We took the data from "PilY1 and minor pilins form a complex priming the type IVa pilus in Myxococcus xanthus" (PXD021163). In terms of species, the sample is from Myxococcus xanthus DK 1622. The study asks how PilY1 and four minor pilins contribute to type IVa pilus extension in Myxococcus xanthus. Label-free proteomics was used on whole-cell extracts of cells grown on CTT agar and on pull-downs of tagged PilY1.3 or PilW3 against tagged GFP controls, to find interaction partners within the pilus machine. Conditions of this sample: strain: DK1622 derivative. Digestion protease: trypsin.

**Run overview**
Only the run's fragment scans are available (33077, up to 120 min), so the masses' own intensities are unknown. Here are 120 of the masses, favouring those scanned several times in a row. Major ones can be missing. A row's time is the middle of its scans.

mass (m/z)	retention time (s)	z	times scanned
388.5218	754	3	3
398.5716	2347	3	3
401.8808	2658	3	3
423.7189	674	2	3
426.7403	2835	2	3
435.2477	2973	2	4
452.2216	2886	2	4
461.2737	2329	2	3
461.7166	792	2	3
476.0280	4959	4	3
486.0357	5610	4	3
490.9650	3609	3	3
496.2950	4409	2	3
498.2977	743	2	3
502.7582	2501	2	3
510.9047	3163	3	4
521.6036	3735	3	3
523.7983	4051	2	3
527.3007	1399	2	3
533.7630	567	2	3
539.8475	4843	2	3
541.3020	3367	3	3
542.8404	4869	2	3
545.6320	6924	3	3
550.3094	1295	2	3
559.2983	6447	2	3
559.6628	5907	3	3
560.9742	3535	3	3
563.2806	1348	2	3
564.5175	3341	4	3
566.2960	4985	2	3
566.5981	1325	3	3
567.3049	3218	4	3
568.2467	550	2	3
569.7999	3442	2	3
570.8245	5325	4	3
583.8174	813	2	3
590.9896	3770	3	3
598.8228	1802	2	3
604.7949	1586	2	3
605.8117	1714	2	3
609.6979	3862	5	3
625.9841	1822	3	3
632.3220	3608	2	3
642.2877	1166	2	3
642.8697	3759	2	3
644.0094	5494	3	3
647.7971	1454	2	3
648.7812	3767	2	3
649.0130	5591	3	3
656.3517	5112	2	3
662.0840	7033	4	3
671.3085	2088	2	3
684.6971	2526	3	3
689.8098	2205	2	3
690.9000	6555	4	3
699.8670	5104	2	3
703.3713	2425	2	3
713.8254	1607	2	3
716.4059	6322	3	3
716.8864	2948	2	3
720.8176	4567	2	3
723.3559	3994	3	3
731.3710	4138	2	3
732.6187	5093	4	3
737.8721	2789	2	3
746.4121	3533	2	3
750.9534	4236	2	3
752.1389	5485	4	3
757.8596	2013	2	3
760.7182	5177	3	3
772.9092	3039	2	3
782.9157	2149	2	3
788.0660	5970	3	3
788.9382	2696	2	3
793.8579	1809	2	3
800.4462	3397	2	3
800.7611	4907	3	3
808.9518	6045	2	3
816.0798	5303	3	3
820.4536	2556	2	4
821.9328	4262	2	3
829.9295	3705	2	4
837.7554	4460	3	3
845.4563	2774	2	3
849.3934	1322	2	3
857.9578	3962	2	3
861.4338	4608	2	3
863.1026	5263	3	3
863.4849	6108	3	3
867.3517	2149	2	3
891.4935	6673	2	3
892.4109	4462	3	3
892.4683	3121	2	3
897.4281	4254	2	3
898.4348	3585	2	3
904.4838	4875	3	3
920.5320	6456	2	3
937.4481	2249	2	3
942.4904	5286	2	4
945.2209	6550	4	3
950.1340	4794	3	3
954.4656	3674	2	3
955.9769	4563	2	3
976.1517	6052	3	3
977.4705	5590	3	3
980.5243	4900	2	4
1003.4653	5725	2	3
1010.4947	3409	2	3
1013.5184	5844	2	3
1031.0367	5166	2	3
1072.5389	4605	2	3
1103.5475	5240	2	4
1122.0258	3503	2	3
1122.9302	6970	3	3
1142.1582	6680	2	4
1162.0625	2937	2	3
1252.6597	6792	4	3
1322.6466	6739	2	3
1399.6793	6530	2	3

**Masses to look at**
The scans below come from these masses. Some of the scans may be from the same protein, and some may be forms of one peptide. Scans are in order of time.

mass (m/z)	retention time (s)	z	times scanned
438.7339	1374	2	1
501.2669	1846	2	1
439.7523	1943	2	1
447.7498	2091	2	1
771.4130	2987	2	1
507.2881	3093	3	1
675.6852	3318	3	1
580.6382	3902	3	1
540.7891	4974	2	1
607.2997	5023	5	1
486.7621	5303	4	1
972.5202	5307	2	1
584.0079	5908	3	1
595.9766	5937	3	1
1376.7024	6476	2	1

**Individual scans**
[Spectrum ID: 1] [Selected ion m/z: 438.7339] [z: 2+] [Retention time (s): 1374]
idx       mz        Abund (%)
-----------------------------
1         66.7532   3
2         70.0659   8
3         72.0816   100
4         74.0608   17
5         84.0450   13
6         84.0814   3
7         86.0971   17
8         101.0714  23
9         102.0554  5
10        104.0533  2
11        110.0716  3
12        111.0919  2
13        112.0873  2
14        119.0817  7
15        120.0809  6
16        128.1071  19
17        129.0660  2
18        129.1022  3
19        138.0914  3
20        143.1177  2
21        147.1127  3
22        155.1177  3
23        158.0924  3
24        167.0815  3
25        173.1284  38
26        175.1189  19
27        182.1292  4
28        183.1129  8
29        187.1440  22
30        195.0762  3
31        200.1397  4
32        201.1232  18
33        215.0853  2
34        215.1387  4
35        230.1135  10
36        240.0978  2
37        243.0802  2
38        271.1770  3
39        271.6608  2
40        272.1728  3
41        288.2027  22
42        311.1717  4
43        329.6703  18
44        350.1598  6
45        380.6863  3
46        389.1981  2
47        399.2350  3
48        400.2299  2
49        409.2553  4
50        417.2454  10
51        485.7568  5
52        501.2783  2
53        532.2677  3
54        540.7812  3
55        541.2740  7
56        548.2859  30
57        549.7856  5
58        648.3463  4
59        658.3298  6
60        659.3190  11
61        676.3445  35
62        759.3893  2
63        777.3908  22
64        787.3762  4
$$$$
Candidates, best first:
1) VTQMELR (prob. 99%)
From: adenosine deaminase (MXAN_3029, Q1D7Y5)
Annotated peaks: 175.1189 = y1, 288.2027 = y2, 417.2454 = y3, 548.2859 = y4, 676.3445 = y5, 777.3908 = y6, 389.1981 = y6++, 201.1232 = b2, 158.0924 = y1-NH3, 271.1770 = y2-NH3, 399.2350 = y3-H2O, 658.3298 = y5-H2O, 659.3190 = y5-NH3, 329.6703 = y5-H2O++, 380.6863 = y6-NH3++, 183.1129 = b2-H2O, 311.1717 = b3-H2O, 173.1284 = a2, 230.1135 = int. TQ, 72.0816 = V immonium, 74.0608 = T immonium, 84.0450 = E-H2O immonium, 86.0971 = L/I immonium, 101.0714 = Q immonium, 102.0554 = E immonium, 104.0533 = M immonium, 112.0873 = R-NH3 immonium

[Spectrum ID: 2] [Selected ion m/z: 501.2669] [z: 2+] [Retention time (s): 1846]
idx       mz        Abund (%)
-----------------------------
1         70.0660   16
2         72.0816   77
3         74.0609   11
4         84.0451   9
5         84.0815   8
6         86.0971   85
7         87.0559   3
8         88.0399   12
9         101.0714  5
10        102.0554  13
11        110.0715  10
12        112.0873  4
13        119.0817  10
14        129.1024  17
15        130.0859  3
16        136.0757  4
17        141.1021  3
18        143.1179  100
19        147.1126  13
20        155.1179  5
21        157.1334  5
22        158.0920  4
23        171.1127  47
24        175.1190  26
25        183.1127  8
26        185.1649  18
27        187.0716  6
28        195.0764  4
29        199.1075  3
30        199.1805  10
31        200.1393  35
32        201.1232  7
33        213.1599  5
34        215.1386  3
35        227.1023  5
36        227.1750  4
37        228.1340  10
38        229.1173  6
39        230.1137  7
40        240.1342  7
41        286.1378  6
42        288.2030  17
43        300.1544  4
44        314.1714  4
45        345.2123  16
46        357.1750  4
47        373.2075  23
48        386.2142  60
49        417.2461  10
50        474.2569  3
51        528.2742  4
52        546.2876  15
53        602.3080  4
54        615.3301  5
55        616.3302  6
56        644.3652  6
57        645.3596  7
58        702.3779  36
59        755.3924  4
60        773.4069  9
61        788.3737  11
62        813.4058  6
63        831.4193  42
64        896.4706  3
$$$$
Candidates, best first:
1) AVEGVEELR (prob. 99%)
From: adenosine deaminase (MXAN_3029, Q1D7Y5)
Annotated peaks: 175.1190 = y1, 288.2030 = y2, 417.2461 = y3, 546.2876 = y4, 645.3596 = y5, 702.3779 = y6, 831.4193 = y7, 171.1127 = b2, 300.1544 = b3, 357.1750 = b4, 158.0920 = y1-NH3, 528.2742 = y4-H2O, 813.4058 = y7-H2O, 143.1179 = a2, 187.0716 = int. EG, 201.1232 = int. VE-CO, 229.1173 = int. VE, 286.1378 = int. VEG, 72.0816 = V immonium, 84.0451 = E-H2O immonium, 86.0971 = L/I immonium, 102.0554 = E immonium, 112.0873 = R-NH3 immonium

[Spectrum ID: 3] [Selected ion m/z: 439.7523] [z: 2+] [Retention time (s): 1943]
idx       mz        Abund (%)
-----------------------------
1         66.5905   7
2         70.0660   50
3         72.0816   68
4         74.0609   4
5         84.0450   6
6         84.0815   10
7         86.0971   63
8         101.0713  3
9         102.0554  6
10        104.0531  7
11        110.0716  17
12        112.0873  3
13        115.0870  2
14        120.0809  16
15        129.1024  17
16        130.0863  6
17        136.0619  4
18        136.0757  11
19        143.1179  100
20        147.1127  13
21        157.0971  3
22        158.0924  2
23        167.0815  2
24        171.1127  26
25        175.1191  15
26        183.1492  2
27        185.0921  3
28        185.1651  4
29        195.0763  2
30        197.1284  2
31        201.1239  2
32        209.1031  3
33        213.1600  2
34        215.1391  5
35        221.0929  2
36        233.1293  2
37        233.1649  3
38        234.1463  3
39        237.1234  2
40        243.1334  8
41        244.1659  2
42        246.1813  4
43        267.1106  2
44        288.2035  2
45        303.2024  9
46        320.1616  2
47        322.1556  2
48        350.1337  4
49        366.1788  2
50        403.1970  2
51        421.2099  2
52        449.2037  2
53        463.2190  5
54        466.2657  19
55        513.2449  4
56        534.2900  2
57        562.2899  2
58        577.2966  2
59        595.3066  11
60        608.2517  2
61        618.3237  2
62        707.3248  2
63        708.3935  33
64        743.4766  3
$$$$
Candidates, best first:
1) AVLEYGVK (prob. 99%)
From: adenosine deaminase (MXAN_3029, Q1D7Y5)
Annotated peaks: 147.1127 = y1, 246.1813 = y2, 303.2024 = y3, 466.2657 = y4, 595.3066 = y5, 708.3935 = y6, 171.1127 = b2, 129.1024 = y1-H2O, 130.0863 = y1-NH3, 577.2966 = y5-H2O, 143.1179 = a2, 157.0971 = int. GV, 185.1651 = int. VL-CO, 213.1600 = int. VL, 215.1391 = int. LE-CO, 221.0929 = int. YG, 243.1334 = int. LE, 320.1616 = int. YGV, 350.1337 = int. EYG, 449.2037 = int. EYGV, 463.2190 = int. LEYG, 72.0816 = V immonium, 84.0450 = E-H2O immonium, 84.0815 = K-NH3 immonium, 86.0971 = L/I immonium, 102.0554 = E immonium, 136.0757 = Y immonium

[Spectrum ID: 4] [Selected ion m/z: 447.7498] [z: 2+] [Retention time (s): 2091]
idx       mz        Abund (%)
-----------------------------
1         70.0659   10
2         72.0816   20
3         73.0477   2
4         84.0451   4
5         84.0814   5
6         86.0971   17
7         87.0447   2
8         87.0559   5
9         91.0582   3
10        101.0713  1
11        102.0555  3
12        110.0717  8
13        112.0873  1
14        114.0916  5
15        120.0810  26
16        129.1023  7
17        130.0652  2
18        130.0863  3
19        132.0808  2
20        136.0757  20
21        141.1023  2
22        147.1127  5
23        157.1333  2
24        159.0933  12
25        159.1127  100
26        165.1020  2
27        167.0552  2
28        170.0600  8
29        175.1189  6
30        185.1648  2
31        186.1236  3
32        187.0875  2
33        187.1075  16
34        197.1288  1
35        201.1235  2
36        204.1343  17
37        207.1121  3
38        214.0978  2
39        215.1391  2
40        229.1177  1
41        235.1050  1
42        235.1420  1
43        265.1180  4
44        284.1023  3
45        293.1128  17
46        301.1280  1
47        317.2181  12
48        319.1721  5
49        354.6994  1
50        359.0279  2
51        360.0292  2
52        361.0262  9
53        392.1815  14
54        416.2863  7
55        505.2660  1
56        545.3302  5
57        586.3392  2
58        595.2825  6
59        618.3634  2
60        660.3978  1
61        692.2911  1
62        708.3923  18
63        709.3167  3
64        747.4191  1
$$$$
Candidates, best first:
1) SVYEVIGK (prob. 99%)
From: adenosine deaminase (MXAN_3029, Q1D7Y5)
Annotated peaks: 147.1127 = y1, 204.1343 = y2, 317.2181 = y3, 416.2863 = y4, 545.3302 = y5, 708.3923 = y6, 354.6994 = y6++, 187.1075 = b2, 129.1023 = y1-H2O, 130.0863 = y1-NH3, 186.1236 = y2-H2O, 159.1127 = a2, 201.1235 = int. EV-CO, 229.1177 = int. EV, 265.1180 = int. YE-CO, 293.1128 = int. YE, 392.1815 = int. VYE, 505.2660 = int. YEVI, 72.0816 = V immonium, 84.0451 = E-H2O immonium, 84.0814 = K-NH3 immonium, 86.0971 = L/I immonium, 102.0555 = E immonium, 136.0757 = Y immonium

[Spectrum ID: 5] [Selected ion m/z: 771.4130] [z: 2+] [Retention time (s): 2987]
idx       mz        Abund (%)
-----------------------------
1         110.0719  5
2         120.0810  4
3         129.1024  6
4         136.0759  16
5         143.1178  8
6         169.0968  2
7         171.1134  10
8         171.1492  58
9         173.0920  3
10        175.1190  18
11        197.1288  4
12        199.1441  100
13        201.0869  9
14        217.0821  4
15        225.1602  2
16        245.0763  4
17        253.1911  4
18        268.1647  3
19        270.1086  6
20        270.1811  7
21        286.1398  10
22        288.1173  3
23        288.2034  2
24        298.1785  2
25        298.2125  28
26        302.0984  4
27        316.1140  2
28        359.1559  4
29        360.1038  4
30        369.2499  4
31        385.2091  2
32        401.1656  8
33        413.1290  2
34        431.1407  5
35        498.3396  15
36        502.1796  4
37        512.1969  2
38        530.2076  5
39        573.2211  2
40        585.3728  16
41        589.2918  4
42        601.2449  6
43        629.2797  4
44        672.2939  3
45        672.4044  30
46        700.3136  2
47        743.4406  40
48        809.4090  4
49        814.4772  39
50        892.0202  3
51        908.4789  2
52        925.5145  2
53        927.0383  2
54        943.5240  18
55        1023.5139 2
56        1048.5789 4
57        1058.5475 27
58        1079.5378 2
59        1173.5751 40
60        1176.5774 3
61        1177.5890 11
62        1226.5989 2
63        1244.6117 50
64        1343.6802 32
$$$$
Candidates, best first:
1) VVVADDEAASSPLIR (prob. 99%)
From: PTS system, mannose/fructose/sorbose family, IIB component (MXAN_6534, Q1CY67)
Annotated peaks: 175.1190 = y1, 288.2034 = y2, 498.3396 = y4, 585.3728 = y5, 672.4044 = y6, 743.4406 = y7, 814.4772 = y8, 943.5240 = y9, 1058.5475 = y10, 1173.5751 = y11, 1244.6117 = y12, 1343.6802 = y13, 199.1441 = b2, 298.2125 = b3, 369.2499 = b4, 925.5145 = y9-H2O, 1226.5989 = y12-H2O, 171.1492 = a2, 143.1178 = int. VA-CO, 171.1134 = int. VA, 173.0920 = int. EA-CO, 201.0869 = int. EA, 217.0821 = int. DE-CO, 245.0763 = int. DE, 270.1811 = int. VVA, 286.1398 = int. VAD, 298.1785 = int. SPL, 302.0984 = int. ADD, 316.1140 = int. DEA, 359.1559 = int. EAAS, 360.1038 = int. DDE, 385.2091 = int. VVAD, 401.1656 = int. VADD, 431.1407 = int. ADDE

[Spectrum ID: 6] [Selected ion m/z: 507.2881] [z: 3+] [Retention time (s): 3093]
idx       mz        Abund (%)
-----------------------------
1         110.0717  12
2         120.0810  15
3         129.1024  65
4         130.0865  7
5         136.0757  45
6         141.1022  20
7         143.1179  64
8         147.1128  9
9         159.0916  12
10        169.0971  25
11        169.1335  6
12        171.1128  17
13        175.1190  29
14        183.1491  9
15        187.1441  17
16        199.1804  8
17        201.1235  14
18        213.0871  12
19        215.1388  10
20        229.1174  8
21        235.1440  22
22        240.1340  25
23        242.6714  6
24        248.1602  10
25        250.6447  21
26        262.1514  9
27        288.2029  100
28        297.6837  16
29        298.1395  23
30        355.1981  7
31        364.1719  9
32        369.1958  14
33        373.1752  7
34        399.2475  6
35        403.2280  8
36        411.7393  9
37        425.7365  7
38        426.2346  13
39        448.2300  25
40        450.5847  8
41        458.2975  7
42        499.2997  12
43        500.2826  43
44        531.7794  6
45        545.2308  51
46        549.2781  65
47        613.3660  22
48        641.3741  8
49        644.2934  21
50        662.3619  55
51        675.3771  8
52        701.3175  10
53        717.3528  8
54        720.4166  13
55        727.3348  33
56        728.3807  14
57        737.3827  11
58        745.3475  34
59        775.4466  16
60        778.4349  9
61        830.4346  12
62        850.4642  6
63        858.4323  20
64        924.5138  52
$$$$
Candidates, best first:
1) AVPAEKPVDLPDLR (prob. 99%)
From: PTS system, mannose/fructose/sorbose family, IIB component (MXAN_6534, Q1CY67)
Annotated peaks: 175.1190 = y1, 288.2029 = y2, 403.2280 = y3, 500.2826 = y4, 250.6447 = y4++, 613.3660 = y5, 924.5138 = y8, 675.3771 = y12++, 450.5847 = y12+++, 171.1128 = b2, 143.1179 = a2, 298.1395 = int. PAE, 355.1981 = int. EKP, 426.2346 = int. PAEK
Likely co-fragmented peptide: REGSDVTIITWSR, charge 3, m/z 507.27; its peaks: 262.1514 = y2, 448.2300 = y3, 545.2308 = b5, 549.2781 = y4, 662.3619 = y5, 745.3475 = b7, 775.4466 = y6, 858.4323 = b8

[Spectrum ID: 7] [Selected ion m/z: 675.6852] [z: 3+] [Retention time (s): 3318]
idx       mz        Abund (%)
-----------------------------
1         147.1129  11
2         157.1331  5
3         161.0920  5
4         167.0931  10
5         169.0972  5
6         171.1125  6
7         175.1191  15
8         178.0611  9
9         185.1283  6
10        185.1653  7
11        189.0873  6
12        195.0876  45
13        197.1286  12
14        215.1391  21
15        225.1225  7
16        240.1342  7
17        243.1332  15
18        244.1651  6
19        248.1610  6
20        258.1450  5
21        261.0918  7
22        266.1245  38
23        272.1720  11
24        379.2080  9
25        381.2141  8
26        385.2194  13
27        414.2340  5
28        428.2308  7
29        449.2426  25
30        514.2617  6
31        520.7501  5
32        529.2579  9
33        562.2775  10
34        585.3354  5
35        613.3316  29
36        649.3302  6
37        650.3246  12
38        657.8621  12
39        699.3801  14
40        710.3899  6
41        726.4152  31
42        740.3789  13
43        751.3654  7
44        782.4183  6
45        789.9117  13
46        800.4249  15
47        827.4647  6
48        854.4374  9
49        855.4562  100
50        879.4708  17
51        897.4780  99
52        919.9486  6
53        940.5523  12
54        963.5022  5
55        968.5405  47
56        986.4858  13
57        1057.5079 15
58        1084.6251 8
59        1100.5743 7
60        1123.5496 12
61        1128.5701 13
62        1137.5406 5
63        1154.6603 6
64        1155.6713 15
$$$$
Candidates, best first:
1) ERDLVLELC[Carbamidomethyl]PTSNLHTK (prob. 50%)
2) ERDIVLELC[Carbamidomethyl]PTSNLHTK (prob. 50%)
From: adenosine deaminase (MXAN_3029, Q1D7Y5)
Annotated peaks for the first candidate: 147.1129 = y1, 248.1610 = y2, 385.2194 = y3, 699.3801 = y6, 800.4249 = y7, 897.4780 = y8, 449.2426 = y8++, 1057.5079 = y9, 529.2579 = y9++, 650.3246 = y11++, 514.2617 = b4, 613.3316 = b5, 726.4152 = b6, 855.4562 = b7, 428.2308 = b7++, 968.5405 = b8, 1128.5701 = b9, 782.4183 = y7-H2O, 879.4708 = y8-H2O, 520.7501 = y9-NH3++, 585.3354 = a5, 827.4647 = a7, 1100.5743 = a9, 161.0920 = int. TS-CO, 189.0873 = int. TS, 215.1391 = int. LE-CO, 225.1225 = int. LE-H2O, 243.1332 = int. LE

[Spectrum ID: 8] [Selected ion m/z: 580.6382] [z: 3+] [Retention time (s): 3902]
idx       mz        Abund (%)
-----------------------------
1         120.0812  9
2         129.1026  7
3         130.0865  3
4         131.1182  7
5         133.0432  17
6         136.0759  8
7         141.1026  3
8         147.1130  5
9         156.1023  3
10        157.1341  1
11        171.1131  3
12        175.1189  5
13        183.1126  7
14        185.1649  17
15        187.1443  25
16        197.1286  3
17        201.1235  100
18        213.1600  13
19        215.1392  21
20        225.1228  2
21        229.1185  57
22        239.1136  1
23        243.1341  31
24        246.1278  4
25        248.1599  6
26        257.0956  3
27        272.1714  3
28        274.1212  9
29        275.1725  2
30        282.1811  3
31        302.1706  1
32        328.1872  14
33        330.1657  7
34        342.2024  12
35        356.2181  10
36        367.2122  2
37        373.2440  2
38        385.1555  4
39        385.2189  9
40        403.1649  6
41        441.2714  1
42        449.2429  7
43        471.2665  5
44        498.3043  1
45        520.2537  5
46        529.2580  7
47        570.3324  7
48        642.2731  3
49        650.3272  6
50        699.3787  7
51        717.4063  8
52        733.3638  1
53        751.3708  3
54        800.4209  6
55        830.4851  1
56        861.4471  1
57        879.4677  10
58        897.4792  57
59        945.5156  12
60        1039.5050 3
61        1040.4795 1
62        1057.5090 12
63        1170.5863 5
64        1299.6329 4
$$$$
Candidates, best first:
1) DLVLELC[Carbamidomethyl]PTSNLHTK (prob. 50%)
2) DIVLELC[Carbamidomethyl]PTSNLHTK (prob. 50%)
From: adenosine deaminase (MXAN_3029, Q1D7Y5)
Annotated peaks for the first candidate: 147.1130 = y1, 248.1599 = y2, 385.2189 = y3, 498.3043 = y4, 699.3787 = y6, 800.4209 = y7, 897.4792 = y8, 449.2429 = y8++, 1057.5090 = y9, 529.2580 = y9++, 1170.5863 = y10, 1299.6329 = y11, 650.3272 = y11++, 229.1185 = b2, 328.1872 = b3, 441.2714 = b4, 129.1026 = y1-H2O, 130.0865 = y1-NH3, 367.2122 = y3-H2O, 879.4677 = y8-H2O, 1039.5050 = y9-H2O, 1040.4795 = y9-NH3, 520.2537 = y9-H2O++, 201.1235 = a2, 185.1649 = int. LV-CO, 213.1600 = int. LV, 215.1392 = int. LE-CO, 225.1228 = int. LE-H2O, 239.1136 = int. HT, 243.1341 = int. LE, 246.1278 = int. LC[Carbamidomethyl]-CO, 274.1212 = int. LC[Carbamidomethyl], 342.2024 = int. VLE, 356.2181 = int. LEL, 385.1555 = int. ELC[Carbamidomethyl]-H2O, 403.1649 = int. ELC[Carbamidomethyl], 133.0432 = C(cam) immonium

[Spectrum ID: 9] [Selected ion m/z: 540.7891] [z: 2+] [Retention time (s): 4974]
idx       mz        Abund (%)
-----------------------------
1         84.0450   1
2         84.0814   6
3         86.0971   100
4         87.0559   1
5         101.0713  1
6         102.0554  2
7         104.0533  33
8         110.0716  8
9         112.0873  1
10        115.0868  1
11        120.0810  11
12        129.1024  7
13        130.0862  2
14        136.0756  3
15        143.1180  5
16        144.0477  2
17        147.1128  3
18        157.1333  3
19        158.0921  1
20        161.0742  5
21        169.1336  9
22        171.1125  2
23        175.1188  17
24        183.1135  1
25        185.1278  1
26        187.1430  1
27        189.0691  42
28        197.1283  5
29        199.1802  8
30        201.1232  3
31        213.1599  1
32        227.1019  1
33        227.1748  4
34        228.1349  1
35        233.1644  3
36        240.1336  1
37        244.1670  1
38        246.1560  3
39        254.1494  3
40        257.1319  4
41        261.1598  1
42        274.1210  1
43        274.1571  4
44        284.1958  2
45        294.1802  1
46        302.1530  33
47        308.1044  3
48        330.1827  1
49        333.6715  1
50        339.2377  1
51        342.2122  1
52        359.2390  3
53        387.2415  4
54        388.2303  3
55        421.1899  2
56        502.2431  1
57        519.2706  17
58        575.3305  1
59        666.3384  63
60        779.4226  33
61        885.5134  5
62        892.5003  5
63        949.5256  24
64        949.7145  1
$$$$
Candidates, best first:
1) MGLIFC[Carbamidomethyl]LAR (prob. 99%)
From: adenosine deaminase (MXAN_3029, Q1D7Y5)
Annotated peaks: 175.1188 = y1, 246.1560 = y2, 359.2390 = y3, 519.2706 = y4, 666.3384 = y5, 333.6715 = y5++, 779.4226 = y6, 892.5003 = y7, 949.5256 = y8, 189.0691 = b2, 302.1530 = b3, 158.0921 = y1-NH3, 342.2122 = y3-NH3, 502.2431 = y4-NH3, 161.0742 = a2, 274.1571 = a3, 143.1180 = int. GL-CO, 157.1333 = int. LA-CO, 171.1125 = int. GL, 185.1278 = int. LA, 199.1802 = int. LI-CO, 227.1748 = int. LI, 233.1644 = int. IF-CO, 261.1598 = int. IF, 274.1210 = int. C[Carbamidomethyl]L, 284.1958 = int. GLI, 308.1044 = int. FC[Carbamidomethyl], 421.1899 = int. IFC[Carbamidomethyl], 86.0971 = L/I immonium, 104.0533 = M immonium, 112.0873 = R-NH3 immonium, 120.0810 = F immonium

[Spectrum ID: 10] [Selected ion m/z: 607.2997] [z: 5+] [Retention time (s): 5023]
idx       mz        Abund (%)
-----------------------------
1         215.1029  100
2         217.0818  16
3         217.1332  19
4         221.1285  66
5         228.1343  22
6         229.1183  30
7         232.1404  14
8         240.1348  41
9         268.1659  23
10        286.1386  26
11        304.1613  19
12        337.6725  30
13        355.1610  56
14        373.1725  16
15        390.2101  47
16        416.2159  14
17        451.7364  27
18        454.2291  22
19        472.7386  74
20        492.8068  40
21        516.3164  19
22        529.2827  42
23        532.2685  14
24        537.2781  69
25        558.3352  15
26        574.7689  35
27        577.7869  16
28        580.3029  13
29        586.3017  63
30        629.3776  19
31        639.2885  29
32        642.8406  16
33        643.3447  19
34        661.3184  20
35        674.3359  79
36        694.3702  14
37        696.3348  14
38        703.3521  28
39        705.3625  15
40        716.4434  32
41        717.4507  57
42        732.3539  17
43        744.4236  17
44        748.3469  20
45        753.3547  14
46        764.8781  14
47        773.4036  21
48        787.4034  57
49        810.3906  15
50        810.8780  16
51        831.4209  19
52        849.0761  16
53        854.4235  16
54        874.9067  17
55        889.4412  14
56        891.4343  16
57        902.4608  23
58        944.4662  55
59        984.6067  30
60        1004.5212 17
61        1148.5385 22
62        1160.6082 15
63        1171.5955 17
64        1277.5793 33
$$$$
Candidates, best first:
1) DVASVPFAHAHGLAMDELNLGNVHFGTGR (prob. 99%)
From: PTS system, mannose/fructose/sorbose family, IIB component (MXAN_6534, Q1CY67)
Annotated peaks: 232.1404 = y2, 390.2101 = y4, 537.2781 = y5, 674.3359 = y6, 337.6725 = y6++, 773.4036 = y7, 944.4662 = y9, 472.7386 = y9++, 529.2827 = y10++, 1171.5955 = y11, 586.3017 = y11++, 642.8406 = y12++, 764.8781 = y14++, 854.4235 = y24+++, 215.1029 = b2, 286.1386 = b3, 373.1725 = b4, 787.4034 = b8, 810.3906 = b16++, 874.9067 = b17++, 577.7869 = y11-NH3++, 355.1610 = b4-H2O, 454.2291 = b5-H2O, 228.1343 = int. LN, 661.3184 = int. PFAHAH, 643.3447 = y12++ M+1

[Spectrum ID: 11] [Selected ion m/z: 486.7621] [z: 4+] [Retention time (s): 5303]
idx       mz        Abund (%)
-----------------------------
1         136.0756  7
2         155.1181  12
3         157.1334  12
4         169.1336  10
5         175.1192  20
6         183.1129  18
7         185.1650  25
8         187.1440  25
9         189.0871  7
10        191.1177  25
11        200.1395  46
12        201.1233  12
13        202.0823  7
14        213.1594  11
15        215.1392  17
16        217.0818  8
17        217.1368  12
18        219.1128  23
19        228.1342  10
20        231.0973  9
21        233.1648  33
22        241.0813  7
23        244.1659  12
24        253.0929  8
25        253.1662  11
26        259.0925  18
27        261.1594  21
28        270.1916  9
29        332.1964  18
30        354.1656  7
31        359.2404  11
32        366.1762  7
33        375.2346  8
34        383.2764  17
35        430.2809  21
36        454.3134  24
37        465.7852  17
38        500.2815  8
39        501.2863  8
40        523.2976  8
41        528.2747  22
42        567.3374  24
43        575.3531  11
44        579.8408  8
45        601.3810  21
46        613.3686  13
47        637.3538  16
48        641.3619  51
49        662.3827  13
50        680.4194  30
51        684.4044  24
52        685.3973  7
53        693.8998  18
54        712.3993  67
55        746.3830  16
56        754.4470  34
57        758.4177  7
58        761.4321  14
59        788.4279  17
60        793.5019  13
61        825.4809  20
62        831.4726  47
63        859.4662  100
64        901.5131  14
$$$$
Candidates, best first:
1) NLNSELDLDHIIHAALR (prob. 99%)
From: adenosine deaminase (MXAN_3029, Q1D7Y5)
Annotated peaks: 175.1192 = y1, 359.2404 = y3, 430.2809 = y4, 567.3374 = y5, 680.4194 = y6, 793.5019 = y7, 465.7852 = y8++, 523.2976 = y9++, 579.8408 = y10++, 637.3538 = y11++, 693.8998 = y12++, 758.4177 = y13++, 228.1342 = b2, 270.1916 = y2-H2O, 332.1964 = y6-NH3++, 200.1395 = a2, 366.1762 = int. LDH

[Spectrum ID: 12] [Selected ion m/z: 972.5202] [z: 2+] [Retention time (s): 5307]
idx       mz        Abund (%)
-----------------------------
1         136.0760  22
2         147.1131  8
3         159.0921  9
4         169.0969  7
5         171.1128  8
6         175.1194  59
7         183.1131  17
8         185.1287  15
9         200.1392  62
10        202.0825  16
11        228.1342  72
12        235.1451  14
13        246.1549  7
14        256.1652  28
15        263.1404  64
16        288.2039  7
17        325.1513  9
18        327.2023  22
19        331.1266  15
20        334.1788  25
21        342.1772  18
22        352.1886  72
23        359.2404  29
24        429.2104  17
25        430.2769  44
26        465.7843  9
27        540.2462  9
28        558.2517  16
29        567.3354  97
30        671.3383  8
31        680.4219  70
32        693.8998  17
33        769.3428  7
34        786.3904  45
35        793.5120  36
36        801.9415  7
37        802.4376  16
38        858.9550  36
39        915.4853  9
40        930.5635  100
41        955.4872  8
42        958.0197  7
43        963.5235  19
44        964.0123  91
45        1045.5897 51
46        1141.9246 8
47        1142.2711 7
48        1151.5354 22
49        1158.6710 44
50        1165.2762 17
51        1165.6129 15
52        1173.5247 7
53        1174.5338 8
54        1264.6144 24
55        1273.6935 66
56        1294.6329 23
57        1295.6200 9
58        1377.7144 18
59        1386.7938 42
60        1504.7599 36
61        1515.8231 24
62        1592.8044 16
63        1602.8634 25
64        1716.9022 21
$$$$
Same neutral mass as scan 11, in a different charge state and at about the same time. Recurring here: scan 11's y1, y3, y4, y5, y6, y7, y8++ and y12++.
Candidates, best first:
1) NLNSELDLDHIIHAALR (prob. 99%)
From: adenosine deaminase (MXAN_3029, Q1D7Y5)
Annotated peaks: 175.1194 = y1, 288.2039 = y2, 359.2404 = y3, 430.2769 = y4, 567.3354 = y5, 680.4219 = y6, 793.5120 = y7, 930.5635 = y8, 465.7843 = y8++, 1045.5897 = y9, 1158.6710 = y10, 1273.6935 = y11, 1386.7938 = y12, 693.8998 = y12++, 1515.8231 = y13, 1602.8634 = y14, 801.9415 = y14++, 1716.9022 = y15, 858.9550 = y15++, 915.4853 = y16++, 228.1342 = b2, 342.1772 = b3, 429.2104 = b4, 558.2517 = b5, 671.3383 = b6, 1151.5354 = b10, 1264.6144 = b11, 1377.7144 = b12, 325.1513 = b3-NH3, 540.2462 = b5-H2O, 769.3428 = b7-NH3, 200.1392 = a2, 963.5235 = parent-H2O++, 964.0123 = parent-NH3++, 185.1287 = int. AL, 202.0825 = int. NS, 256.1652 = int. AAL, 331.1266 = int. NSE

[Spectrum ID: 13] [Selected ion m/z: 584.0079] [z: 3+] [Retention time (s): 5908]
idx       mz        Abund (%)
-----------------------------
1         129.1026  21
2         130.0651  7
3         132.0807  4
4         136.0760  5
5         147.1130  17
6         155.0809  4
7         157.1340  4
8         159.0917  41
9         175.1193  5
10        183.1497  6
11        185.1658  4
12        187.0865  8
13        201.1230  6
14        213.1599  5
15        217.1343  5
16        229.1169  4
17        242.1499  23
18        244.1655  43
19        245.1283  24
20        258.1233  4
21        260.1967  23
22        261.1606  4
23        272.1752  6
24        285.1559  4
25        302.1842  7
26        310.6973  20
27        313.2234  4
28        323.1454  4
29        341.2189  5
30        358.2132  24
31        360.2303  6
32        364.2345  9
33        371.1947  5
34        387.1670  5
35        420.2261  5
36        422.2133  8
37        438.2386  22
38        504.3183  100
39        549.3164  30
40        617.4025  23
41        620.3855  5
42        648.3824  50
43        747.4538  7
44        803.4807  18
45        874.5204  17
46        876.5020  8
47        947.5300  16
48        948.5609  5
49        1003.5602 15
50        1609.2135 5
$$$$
Candidates, best first:
1) LIHGQVVEAWLPFLK (prob. 99%)
From: PTS system, mannose/fructose/sorbose family, IIB component (MXAN_6534, Q1CY67)
Annotated peaks: 147.1130 = y1, 260.1967 = y2, 504.3183 = y4, 617.4025 = y5, 803.4807 = y6, 874.5204 = y7, 1003.5602 = y8, 364.2345 = b3, 549.3164 = b5, 648.3824 = b6, 747.4538 = b7, 876.5020 = b8, 947.5300 = b9, 129.1026 = y1-H2O, 620.3855 = a6, 201.1230 = int. VE-CO, 217.1343 = int. PF-CO, 229.1169 = int. VE, 245.1283 = int. PF, 258.1233 = int. AW, 261.1606 = int. FL, 285.1559 = int. GQV, 323.1454 = int. HGQ, 358.2132 = int. LPF, 387.1670 = int. EAW, 422.2133 = int. HGQV, 159.0917 = W immonium

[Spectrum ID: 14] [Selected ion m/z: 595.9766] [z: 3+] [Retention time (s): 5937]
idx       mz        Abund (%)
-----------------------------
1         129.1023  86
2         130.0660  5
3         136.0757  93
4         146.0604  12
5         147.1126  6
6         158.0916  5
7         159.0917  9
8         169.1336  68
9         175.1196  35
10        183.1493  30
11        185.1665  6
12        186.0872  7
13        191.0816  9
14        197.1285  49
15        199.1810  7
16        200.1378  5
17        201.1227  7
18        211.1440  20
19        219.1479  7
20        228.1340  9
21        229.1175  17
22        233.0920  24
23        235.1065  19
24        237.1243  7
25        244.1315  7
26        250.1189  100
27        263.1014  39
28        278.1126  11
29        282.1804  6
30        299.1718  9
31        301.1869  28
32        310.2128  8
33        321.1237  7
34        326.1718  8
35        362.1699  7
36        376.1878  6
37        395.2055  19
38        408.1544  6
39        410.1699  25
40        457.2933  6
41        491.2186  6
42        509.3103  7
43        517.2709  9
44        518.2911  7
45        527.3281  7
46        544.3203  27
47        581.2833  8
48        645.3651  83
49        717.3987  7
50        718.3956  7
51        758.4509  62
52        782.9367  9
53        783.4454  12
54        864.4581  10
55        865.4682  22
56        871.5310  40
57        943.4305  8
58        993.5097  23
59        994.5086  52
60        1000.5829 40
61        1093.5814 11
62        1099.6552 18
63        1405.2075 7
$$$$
Candidates, best first:
1) NYFDFVELITSRPGK (prob. 99%)
From: adenosine deaminase (MXAN_3029, Q1D7Y5)
Annotated peaks: 147.1126 = y1, 301.1869 = y3, 457.2933 = y4, 544.3203 = y5, 645.3651 = y6, 758.4509 = y7, 871.5310 = y8, 1000.5829 = y9, 1099.6552 = y10, 278.1126 = b2, 129.1023 = y1-H2O, 408.1544 = b3-NH3, 250.1189 = a2, 362.1699 = int. DFV, 376.1878 = int. FVE, 410.1699 = int. FDF, 136.0757 = Y immonium

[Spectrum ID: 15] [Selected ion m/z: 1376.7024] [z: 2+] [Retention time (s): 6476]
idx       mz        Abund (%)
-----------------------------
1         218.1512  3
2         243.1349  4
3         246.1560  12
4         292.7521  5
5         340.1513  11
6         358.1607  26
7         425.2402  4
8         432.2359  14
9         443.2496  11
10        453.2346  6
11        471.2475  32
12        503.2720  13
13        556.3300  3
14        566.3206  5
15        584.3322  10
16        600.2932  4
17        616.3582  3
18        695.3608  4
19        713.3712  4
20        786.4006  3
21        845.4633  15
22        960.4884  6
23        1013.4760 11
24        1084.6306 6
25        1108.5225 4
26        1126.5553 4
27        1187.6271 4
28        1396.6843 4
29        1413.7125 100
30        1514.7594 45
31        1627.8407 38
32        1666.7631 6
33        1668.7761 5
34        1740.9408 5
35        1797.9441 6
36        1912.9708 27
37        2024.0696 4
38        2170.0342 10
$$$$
Candidates, best first:
1) EIDIIEQNGILTPEQVDQTLAWAR (prob. 90%)
From: adenosine deaminase (MXAN_3029, Q1D7Y5)
Annotated peaks: 246.1560 = y2, 432.2359 = y3, 503.2720 = y4, 616.3582 = y5, 845.4633 = y7, 960.4884 = y8, 1187.6271 = y10, 1413.7125 = y12, 1514.7594 = y13, 1627.8407 = y14, 1740.9408 = y15, 1797.9441 = y16, 243.1349 = b2, 358.1607 = b3, 471.2475 = b4, 584.3322 = b5, 713.3712 = b6, 1396.6843 = y12-NH3, 340.1513 = b3-H2O, 453.2346 = b4-H2O, 566.3206 = b5-H2O, 695.3608 = b6-H2O, 443.2496 = a4, 556.3300 = a5

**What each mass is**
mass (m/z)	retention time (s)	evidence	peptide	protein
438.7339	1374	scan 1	VTQMELR	adenosine deaminase (Q1D7Y5)
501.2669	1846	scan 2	AVEGVEELR	adenosine deaminase (Q1D7Y5)
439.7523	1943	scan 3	AVLEYGVK	adenosine deaminase (Q1D7Y5)
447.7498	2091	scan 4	SVYEVIGK	adenosine deaminase (Q1D7Y5)
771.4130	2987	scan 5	VVVADDEAASSPLIR	PTS system, mannose/fructose/sorbose family, IIB component (Q1CY67)
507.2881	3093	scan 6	AVPAEKPVDLPDLR	PTS system, mannose/fructose/sorbose family, IIB component (Q1CY67)
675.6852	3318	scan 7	ERDLVLELC[Carbamidomethyl]PTSNLHTK (I or L uncertain)	adenosine deaminase (Q1D7Y5)
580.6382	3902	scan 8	DLVLELC[Carbamidomethyl]PTSNLHTK (I or L uncertain)	adenosine deaminase (Q1D7Y5)
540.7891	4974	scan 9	MGLIFC[Carbamidomethyl]LAR	adenosine deaminase (Q1D7Y5)
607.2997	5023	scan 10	DVASVPFAHAHGLAMDELNLGNVHFGTGR	PTS system, mannose/fructose/sorbose family, IIB component (Q1CY67)
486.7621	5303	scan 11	NLNSELDLDHIIHAALR	adenosine deaminase (Q1D7Y5)
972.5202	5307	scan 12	NLNSELDLDHIIHAALR	adenosine deaminase (Q1D7Y5)
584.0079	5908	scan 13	LIHGQVVEAWLPFLK	PTS system, mannose/fructose/sorbose family, IIB component (Q1CY67)
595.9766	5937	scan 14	NYFDFVELITSRPGK	adenosine deaminase (Q1D7Y5)
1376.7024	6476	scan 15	EIDIIEQNGILTPEQVDQTLAWAR	adenosine deaminase (Q1D7Y5)

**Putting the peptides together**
- Scans 1, 2, 3, 4, 7, 8, 9, 11, 12, 14 and 15: 10 peptides of adenosine deaminase (MXAN_3029, Q1D7Y5). These scans cover residues 36-50, 78-85, 92-98, 105-121, 126-142, 246-271 and 301-324 of its 331 residues.
- Scans 5, 6, 10 and 13: 4 peptides of PTS system, mannose/fructose/sorbose family, IIB component (MXAN_6534, Q1CY67). These scans cover residues 11-25, 29-43, 82-110 and 141-154 of its 161 residues.